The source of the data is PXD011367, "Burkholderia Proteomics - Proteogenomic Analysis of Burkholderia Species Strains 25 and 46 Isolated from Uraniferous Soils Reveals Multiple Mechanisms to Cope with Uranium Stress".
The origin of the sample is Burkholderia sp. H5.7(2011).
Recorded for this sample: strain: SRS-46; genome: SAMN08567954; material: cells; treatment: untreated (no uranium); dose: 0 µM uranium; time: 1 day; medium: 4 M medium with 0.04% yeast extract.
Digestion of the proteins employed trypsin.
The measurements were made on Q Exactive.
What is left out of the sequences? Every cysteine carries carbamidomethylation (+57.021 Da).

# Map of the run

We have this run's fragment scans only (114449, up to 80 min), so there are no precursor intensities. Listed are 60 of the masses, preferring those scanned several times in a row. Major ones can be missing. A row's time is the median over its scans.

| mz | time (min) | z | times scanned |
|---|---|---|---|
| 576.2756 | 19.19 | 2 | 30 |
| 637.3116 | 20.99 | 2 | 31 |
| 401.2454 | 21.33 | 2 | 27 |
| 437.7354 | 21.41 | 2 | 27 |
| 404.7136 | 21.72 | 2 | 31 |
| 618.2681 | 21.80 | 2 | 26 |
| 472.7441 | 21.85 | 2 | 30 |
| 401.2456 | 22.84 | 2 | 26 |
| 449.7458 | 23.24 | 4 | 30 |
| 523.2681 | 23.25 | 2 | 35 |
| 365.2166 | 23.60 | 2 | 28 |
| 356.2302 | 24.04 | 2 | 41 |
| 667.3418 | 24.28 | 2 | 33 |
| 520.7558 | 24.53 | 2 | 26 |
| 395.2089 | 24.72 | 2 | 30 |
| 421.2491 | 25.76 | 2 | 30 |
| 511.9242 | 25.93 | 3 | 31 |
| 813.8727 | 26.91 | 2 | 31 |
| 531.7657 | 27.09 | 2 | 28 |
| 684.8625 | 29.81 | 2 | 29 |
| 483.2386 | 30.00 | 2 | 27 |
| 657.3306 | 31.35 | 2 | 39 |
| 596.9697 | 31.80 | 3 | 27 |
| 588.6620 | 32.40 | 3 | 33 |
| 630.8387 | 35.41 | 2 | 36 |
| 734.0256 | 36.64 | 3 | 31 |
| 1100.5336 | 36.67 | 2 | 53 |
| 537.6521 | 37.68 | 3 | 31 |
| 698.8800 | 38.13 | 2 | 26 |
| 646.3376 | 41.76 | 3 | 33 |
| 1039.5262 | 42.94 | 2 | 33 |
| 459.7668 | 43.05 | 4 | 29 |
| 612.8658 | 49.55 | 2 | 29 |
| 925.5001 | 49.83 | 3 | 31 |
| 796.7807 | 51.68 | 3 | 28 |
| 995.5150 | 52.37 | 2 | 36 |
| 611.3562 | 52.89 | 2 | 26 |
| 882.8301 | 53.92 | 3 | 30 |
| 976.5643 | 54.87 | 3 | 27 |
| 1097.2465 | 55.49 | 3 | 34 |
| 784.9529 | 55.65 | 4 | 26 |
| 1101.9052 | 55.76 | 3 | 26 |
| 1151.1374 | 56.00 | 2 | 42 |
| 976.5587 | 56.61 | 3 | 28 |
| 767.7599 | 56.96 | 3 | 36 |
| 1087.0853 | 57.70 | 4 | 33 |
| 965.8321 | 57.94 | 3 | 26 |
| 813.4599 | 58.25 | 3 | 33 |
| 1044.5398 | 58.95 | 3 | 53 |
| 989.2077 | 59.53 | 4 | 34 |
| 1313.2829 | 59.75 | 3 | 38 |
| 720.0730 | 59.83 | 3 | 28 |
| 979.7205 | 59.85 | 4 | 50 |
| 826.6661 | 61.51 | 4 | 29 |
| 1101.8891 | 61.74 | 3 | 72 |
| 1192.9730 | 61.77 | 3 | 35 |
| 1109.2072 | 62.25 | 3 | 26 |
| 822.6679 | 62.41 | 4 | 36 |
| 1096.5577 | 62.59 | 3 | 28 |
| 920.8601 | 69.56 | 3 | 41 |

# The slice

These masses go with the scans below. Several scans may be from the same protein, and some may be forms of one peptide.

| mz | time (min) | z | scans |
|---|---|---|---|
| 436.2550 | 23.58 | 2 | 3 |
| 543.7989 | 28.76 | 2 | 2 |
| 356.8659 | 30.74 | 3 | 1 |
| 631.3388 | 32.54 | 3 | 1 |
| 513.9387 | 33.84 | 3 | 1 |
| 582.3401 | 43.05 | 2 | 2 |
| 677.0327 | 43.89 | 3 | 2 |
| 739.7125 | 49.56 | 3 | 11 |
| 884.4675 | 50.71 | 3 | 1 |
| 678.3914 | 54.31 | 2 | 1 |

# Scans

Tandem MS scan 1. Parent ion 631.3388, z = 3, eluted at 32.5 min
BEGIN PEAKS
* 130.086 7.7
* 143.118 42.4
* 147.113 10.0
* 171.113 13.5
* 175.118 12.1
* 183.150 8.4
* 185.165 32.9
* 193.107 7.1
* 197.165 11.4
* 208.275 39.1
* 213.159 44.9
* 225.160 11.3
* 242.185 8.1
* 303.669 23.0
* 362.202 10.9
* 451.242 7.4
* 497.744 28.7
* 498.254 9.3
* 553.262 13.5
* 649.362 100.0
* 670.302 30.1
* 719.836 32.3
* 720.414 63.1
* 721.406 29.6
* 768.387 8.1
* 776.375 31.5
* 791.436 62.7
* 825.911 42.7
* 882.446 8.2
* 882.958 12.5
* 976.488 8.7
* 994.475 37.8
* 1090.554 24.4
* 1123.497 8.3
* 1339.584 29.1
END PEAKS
Identified fragments:
825.91 y14²⁺
994.48 y8
719.84 y12²⁺
776.38 y13²⁺
670.30 y11²⁺
1339.58 y11
497.74 y8²⁺
553.26 y9-H2O²⁺
225.16 b2-NH3
362.20 y3
147.11 y1
882.45 y15²⁺
768.39 y6
242.19 b2
130.09 y1-NH3
Ranked matches:
  KIVIVTDEPEKYDSQK	confident, 99%

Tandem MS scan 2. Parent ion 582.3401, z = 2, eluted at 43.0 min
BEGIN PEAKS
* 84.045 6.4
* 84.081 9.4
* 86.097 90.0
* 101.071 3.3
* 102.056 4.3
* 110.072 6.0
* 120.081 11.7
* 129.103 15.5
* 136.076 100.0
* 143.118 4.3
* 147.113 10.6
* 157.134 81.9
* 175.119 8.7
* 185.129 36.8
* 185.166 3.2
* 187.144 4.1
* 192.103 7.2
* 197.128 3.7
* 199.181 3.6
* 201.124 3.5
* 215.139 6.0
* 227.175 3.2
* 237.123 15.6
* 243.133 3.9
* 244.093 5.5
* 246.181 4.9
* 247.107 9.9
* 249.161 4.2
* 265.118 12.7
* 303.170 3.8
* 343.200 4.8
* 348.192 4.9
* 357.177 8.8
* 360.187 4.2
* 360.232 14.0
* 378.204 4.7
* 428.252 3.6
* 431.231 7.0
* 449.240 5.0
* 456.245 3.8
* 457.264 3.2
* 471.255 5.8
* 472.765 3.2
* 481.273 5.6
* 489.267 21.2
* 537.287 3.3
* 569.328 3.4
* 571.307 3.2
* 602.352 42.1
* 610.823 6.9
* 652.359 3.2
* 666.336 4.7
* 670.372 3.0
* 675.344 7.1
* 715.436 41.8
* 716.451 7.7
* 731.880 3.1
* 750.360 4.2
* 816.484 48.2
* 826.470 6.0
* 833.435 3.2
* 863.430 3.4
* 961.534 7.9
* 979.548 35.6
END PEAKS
Identified fragments:
136.08 imm. Y
86.10 imm. L/I
157.13 a2
816.48 y7
602.35 y5
715.44 y6
185.13 b2
979.55 y8
489.27 y4
237.12 int YT-CO
129.10 y1-H2O
265.12 int YT
147.11 y1
247.11 int YT-H2O
84.08 imm. K-NH3
357.18 int LEN
961.53 y8-H2O
431.23 b4-H2O
84.05 imm. E-H2O
215.14 int TL
471.26 y4-H2O
481.27 y8-H2O²⁺
244.09 int EN
449.24 b4
348.19 b3
246.18 y2
343.20 y3-NH3
378.20 int LYT
102.06 imm. E
187.14 int TL-CO
243.13 int LE
456.25 int LENV
197.13 int TL-H2O
199.18 int LL-CO
457.26 int TLLE
227.18 int LL
Ranked matches:
  ALYTLLENVK	confident, 99%

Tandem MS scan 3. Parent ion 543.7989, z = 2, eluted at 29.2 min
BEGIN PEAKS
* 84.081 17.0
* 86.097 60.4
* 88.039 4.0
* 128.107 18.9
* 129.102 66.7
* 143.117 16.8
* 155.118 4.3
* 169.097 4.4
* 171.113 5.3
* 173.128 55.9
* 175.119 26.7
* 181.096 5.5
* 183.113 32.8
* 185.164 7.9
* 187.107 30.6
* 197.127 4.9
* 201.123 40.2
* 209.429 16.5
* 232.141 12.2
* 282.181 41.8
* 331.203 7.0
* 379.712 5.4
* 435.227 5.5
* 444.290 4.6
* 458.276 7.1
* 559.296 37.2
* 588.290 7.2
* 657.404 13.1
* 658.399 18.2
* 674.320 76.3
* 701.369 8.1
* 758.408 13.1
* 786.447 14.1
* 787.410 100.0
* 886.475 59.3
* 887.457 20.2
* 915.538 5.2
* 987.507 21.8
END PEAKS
Identified fragments:
787.41 y7
674.32 y6
86.10 imm. L/I
886.48 y8
173.13 a2
282.18 b3-H2O
201.12 b2
559.30 y5
183.11 b2-H2O
175.12 y1
987.51 y9
232.14 y2
331.20 y3
435.23 y8-NH3²⁺
88.04 imm. D
Ranked matches:
  VTVLDNNVGR	confident, 99%

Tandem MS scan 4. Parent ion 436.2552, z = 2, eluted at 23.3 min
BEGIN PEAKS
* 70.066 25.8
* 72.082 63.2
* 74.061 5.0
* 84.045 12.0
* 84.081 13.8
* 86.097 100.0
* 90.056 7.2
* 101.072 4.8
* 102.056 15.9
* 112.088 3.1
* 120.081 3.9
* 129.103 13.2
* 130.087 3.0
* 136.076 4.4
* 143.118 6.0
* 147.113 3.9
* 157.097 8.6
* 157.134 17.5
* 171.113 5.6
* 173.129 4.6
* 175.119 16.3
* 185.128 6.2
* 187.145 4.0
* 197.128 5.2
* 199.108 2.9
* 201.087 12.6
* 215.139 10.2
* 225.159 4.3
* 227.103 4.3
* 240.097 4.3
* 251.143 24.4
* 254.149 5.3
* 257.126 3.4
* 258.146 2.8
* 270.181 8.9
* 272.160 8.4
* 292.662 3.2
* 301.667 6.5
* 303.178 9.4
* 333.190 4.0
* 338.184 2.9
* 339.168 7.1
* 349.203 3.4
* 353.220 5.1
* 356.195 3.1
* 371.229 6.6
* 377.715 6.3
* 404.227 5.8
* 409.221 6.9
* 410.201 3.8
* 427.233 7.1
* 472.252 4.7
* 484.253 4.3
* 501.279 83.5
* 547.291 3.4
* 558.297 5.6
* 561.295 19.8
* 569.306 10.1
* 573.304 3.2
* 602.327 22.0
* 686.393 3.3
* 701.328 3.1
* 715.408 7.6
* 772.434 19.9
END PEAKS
Identified fragments:
86.10 imm. L/I
501.28 y5
72.08 imm. V
70.07 imm. P
251.14 y5²⁺
602.33 y6
772.43 y8
175.12 y1
129.10 a2
215.14 int LT
270.18 b3
157.10 b2
272.16 int GLT
715.41 y7
371.23 b4
301.67 y6²⁺
377.72 y8-H2O²⁺
143.12 int GL-CO
404.23 y4
171.11 int GL
254.15 int GLT-H2O
197.13 int LT-H2O
353.22 b4-H2O
74.06 imm. T
484.25 y5-NH3
333.19 y3
187.15 int LT-CO
349.20 y7-H2O²⁺
292.66 y6-H2O²⁺
112.09 imm. R-NH3
199.11 int TP
Ranked matches:
  VGLTPAGTR	fairly confident, 95%

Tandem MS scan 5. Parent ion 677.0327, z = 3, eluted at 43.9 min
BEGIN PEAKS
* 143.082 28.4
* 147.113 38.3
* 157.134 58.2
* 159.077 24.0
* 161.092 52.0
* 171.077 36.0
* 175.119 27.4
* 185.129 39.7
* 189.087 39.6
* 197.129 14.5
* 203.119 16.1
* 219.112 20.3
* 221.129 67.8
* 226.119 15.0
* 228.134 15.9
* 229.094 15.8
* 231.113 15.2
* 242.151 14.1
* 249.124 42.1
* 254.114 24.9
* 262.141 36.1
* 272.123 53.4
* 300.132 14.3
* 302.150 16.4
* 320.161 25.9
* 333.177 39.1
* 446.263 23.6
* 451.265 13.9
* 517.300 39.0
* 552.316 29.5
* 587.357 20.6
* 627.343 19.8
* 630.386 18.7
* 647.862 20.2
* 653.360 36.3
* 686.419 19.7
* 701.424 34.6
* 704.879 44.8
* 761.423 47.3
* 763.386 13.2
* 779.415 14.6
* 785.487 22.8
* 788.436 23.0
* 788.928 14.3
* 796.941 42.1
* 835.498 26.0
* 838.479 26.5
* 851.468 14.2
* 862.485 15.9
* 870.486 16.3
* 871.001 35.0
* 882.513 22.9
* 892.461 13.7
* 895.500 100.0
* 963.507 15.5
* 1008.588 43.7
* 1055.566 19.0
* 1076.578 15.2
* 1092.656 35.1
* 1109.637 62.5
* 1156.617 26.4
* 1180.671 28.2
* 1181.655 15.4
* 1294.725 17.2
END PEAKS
Identified fragments:
895.50 y9
221.13 int TF-CO
1109.64 y11
157.13 int AL-CO
272.12 b3-H2O
161.09 a2
761.42 y15²⁺
704.88 y14²⁺
1008.59 y10
796.94 y16²⁺
249.12 int TF
185.13 int AL
189.09 b2
333.18 y3
517.30 y5
147.11 y1
262.14 y2
171.08 b2-H2O
701.42 y7
1180.67 y12
838.48 y8
320.16 int TFA
446.26 y4
788.44 y16-NH3²⁺
219.11 int FA
647.86 y13²⁺
630.39 y6
1294.73 y13
302.15 int TFA-H2O
870.49 y17²⁺
228.13 int LN
229.09 int NN
231.11 int TF-H2O
300.13 int NNA
Ranked matches:
  TSTFALNNATIGHALALADK	leaning, 70%
  TSTFALNNATLGHALALADK	doubtful, 30%
Mass alone cannot separate the I and L versions.

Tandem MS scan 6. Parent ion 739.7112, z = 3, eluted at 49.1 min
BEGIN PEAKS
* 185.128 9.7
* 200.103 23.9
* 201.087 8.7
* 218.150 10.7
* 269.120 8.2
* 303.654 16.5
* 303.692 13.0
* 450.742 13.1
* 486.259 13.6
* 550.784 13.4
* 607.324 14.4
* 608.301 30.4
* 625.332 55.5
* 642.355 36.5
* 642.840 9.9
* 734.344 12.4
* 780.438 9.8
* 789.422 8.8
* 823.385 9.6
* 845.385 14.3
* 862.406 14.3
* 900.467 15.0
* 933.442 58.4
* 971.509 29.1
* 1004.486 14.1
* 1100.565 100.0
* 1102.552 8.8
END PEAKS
Identified fragments: no ion series assigned
Ranked matches: no peptide assigned

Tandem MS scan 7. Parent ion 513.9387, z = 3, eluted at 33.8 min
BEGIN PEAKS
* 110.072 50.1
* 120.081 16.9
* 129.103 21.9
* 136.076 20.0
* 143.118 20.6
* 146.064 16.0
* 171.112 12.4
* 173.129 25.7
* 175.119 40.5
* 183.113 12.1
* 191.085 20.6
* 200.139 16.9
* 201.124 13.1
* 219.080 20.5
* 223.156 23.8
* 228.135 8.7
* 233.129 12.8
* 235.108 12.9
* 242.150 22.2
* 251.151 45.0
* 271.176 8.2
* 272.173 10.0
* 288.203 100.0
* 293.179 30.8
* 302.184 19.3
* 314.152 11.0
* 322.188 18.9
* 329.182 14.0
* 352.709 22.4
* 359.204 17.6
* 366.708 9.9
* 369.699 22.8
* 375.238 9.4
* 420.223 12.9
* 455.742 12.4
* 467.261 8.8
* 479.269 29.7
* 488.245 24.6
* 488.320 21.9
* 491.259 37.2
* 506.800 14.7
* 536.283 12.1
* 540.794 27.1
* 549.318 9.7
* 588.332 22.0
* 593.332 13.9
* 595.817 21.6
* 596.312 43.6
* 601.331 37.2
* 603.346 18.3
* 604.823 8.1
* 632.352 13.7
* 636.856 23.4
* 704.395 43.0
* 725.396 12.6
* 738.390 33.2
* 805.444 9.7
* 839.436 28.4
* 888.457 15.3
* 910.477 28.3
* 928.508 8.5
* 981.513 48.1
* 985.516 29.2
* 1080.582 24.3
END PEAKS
Identified fragments:
110.07 imm. H
981.51 y9
251.15 int HL
596.31 y11-NH3²⁺
175.12 y1
491.26 y9²⁺
601.33 y5
738.39 y6
839.44 y7
910.48 y8
540.79 y10²⁺
173.13 int SI-CO
488.25 y4
1080.58 y10
223.16 int HL-CO
369.70 y6²⁺
242.15 int IQ
595.82 y11-H2O²⁺
143.12 int VA-CO
191.09 a2
219.08 b2
359.20 y3
200.14 int QV-CO
329.18 int SIQ
201.12 int SI
420.22 y7²⁺
455.74 y8²⁺
171.11 int VA
183.11 int SI-H2O
314.15 b3-H2O
272.17 y2
228.14 int QV
604.82 y11²⁺
Ranked matches:
  MSIQVAATHLESPR	confident, 99%

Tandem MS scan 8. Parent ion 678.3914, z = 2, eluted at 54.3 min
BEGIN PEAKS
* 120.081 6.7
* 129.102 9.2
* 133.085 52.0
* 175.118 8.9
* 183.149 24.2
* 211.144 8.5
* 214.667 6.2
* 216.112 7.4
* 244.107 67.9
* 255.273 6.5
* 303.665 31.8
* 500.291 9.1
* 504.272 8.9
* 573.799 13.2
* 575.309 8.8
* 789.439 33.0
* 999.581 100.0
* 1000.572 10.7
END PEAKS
Identified fragments:
999.58 y9
244.11 b2
789.44 y7
183.15 int LP-CO
500.29 y9²⁺
504.27 y4
175.12 y1
575.31 y5
211.14 int LP
216.11 a2
Ranked matches:
  GWLPLTLASLER	confident, 99%

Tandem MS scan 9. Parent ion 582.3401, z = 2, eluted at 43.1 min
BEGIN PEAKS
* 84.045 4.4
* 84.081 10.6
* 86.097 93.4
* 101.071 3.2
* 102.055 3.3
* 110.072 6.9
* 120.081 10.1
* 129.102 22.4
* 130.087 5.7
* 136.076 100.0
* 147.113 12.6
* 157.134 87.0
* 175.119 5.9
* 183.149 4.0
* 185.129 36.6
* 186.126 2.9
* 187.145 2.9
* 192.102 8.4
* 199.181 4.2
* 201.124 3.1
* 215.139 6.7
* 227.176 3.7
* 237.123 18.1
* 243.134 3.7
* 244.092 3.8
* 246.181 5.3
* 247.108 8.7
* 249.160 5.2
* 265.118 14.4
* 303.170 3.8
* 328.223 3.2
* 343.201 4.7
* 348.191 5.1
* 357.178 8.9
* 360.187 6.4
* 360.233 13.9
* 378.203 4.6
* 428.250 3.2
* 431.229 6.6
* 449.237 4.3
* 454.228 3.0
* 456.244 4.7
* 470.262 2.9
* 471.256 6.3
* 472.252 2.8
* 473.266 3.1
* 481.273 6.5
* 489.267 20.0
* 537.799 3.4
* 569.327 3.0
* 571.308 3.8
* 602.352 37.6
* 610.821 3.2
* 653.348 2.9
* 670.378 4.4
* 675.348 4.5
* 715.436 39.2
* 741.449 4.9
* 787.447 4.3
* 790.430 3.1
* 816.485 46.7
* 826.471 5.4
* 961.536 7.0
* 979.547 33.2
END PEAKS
Same precursor as scan 2 and at about the same time. Recurring here: scan 2's b4, y1, y2, y4, y5, y6, y7 and y8.
Identified fragments:
136.08 imm. Y
86.10 imm. L/I
157.13 a2
816.49 y7
715.44 y6
602.35 y5
185.13 b2
979.55 y8
129.10 y1-H2O
489.27 y4
237.12 int YT-CO
265.12 int YT
147.11 y1
84.08 imm. K-NH3
357.18 int LEN
247.11 int YT-H2O
961.54 y8-H2O
215.14 int TL
431.23 b4-H2O
481.27 y8-H2O²⁺
471.26 y4-H2O
130.09 y1-NH3
246.18 y2
348.19 b3
456.24 int LENV
343.20 y3-NH3
378.20 int LYT
84.05 imm. E-H2O
449.24 b4
199.18 int LL-CO
244.09 int EN
227.18 int LL
243.13 int LE
102.06 imm. E
328.22 int TLL
187.15 int TL-CO
470.26 int LLEN
Ranked matches:
  ALYTLLENVK	confident, 99%

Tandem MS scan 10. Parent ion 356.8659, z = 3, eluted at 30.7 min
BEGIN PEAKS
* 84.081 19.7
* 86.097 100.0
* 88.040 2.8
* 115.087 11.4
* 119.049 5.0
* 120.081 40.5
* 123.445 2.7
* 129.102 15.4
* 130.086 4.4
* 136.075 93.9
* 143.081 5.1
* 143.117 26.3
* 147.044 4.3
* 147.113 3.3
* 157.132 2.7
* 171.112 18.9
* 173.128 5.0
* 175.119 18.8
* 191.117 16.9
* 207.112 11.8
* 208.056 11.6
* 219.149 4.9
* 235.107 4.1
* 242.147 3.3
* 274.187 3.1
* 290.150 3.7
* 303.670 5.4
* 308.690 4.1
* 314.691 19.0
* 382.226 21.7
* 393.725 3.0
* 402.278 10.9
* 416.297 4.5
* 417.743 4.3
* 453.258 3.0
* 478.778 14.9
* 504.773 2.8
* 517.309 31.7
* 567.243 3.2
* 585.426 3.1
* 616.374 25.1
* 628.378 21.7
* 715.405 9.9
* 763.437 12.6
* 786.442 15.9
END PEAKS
Identified fragments:
136.08 imm. Y
120.08 imm. F
517.31 y4
616.37 y5
382.23 y6²⁺
84.08 imm. K-NH3
175.12 y1
763.44 y6
207.11 a2
115.09 int AA-CO
402.28 y3
143.08 int AA
417.74 y7²⁺
308.69 y5²⁺
235.11 b2
290.15 int AAF
274.19 y2
453.26 y8²⁺
88.04 imm. D
Ranked matches:
  YAAFVDKVR	confident, 99%
Probably mixed in: IGLASPDKIR, 3+, precursor 357.22. Ions: b2 171.11, y3 416.30, y5 628.38, y6 715.41, y7 786.44

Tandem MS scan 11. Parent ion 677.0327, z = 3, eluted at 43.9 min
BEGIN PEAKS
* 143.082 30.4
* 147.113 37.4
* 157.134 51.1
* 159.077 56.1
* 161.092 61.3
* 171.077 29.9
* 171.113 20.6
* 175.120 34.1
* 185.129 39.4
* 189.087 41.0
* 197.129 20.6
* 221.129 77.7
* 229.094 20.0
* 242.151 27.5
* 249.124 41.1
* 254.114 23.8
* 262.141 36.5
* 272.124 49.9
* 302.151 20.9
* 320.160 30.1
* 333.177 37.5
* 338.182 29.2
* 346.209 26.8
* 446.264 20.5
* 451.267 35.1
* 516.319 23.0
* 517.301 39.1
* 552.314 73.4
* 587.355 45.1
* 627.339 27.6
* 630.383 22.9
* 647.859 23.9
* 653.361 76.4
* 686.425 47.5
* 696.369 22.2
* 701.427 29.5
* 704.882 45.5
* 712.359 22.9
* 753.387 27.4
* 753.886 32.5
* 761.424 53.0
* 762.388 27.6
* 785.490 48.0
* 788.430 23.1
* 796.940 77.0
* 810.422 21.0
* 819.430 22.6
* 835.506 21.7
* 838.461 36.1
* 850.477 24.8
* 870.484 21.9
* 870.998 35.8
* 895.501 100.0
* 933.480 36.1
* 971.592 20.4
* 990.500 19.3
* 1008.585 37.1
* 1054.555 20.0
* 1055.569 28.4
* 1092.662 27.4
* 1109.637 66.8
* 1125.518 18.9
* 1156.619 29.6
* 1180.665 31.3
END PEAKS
Identified fragments:
895.50 y9
221.13 int TF-CO
796.94 y16²⁺
1109.64 y11
161.09 a2
761.42 y15²⁺
157.13 int AL-CO
272.12 b3-H2O
704.88 y14²⁺
249.12 int TF
189.09 b2
185.13 int AL
517.30 y5
333.18 y3
147.11 y1
1008.59 y10
262.14 y2
933.48 b19-NH3²⁺
1180.67 y12
320.16 int TFA
171.08 b2-H2O
701.43 y7
647.86 y13²⁺
788.43 y16-NH3²⁺
630.38 y6
696.37 y14-NH3²⁺
870.48 y17²⁺
302.15 int TFA-H2O
171.11 int IG
446.26 y4
229.09 int NN
Ranked matches:
  TSTFALNNATIGHALALADK	leaning, 70%
  TSTFALNNATLGHALALADK	doubtful, 30%
Mass alone cannot separate the I and L versions.

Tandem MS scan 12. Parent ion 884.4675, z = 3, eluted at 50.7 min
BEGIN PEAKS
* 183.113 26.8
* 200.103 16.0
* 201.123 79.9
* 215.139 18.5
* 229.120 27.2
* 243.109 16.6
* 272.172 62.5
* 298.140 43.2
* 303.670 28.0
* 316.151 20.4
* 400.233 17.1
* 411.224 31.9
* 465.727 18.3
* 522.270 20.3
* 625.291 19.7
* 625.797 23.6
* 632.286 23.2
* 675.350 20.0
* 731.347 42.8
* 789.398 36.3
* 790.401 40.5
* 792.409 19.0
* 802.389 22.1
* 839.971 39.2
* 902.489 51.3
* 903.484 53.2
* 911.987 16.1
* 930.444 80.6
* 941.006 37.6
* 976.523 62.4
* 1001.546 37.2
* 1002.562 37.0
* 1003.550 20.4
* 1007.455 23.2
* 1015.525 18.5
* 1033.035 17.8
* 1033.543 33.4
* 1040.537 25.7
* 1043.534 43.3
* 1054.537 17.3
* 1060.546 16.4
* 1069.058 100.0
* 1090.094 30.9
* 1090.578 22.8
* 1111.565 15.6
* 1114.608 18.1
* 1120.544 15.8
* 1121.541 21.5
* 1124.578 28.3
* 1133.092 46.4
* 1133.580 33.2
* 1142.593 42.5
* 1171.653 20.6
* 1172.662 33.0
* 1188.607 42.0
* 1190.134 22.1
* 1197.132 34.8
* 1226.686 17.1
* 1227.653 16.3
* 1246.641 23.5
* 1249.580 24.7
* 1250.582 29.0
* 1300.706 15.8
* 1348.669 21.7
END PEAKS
Identified fragments:
272.17 y2
902.49 y7
790.40 y6 M+1
941.01 y17-NH3²⁺
1001.55 y8
789.40 y6
1172.66 y10 M+1
1250.58 b11 M+1
1249.58 b11
625.80 b11²⁺ M+1
1007.46 b9
1348.67 b12
1121.54 b10 M+1
1171.65 y10
675.35 y5
625.29 b11²⁺
215.14 a2
400.23 y3
1300.71 y11
1120.54 b10
Ranked matches:
  EIQQDHNAALEVEGIVINQFQPR isolated at M+3	fairly confident, 90%

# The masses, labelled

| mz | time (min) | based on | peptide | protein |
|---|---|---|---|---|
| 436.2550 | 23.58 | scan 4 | VGLTPAGTR | ald |
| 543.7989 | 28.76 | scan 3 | VTVLDNNVGR | ald |
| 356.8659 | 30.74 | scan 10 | YAAFVDKVR | a variant or close relative of Indolepyruvate ferredoxin oxidoreductase (A0A108CIH3) |
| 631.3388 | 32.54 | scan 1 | KIVIVTDEPEKYDSQK | a variant or close relative of Indolepyruvate ferredoxin oxidoreductase (A0A108CIH3) |
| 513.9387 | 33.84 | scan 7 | MSIQVAATHLESPR | ald |
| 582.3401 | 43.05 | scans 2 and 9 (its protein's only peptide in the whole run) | ALYTLLENVK | CobQ/CobB/MinD/ParA nucleotide binding domain protein (A0AA89CLC3) (rests on one peptide) |
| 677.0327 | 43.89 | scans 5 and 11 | TSTFALNNATIGHALALADK (I or L uncertain) | ald |
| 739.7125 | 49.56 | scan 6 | not assigned | - |
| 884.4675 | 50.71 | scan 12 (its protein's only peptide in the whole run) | EIQQDHNAALEVEGIVINQFQPR isolated at M+3 | CobQ/CobB/MinD/ParA nucleotide binding domain protein (A0AA89CLC3) (rests on one peptide) |
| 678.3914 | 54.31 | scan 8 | GWLPLTLASLER | Indolepyruvate ferredoxin oxidoreductase (A0A108CIH3) |

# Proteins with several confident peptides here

- Scans 1, 8 and 10: 3 peptides of Indolepyruvate ferredoxin oxidoreductase (WJ35_10215, A0A108CIH3, Burkholderia ubonensis) or of its close relatives.
- Scans 2, 9 and 12: 2 peptides of CobQ/CobB/MinD/ParA nucleotide binding domain protein (DM43_5590, A0AA89CLC3, Burkholderia cepacia). These scans cover residues 161-193 of its 254 residues.
- Scans 3, 4, 5, 7 and 11: 4 peptides of Alanine dehydrogenase (ald, A0AB74D7X3, Burkholderia ubonensis). These scans cover residues 16-24, 140-153, 194-203 and 308-327 of its 371 residues.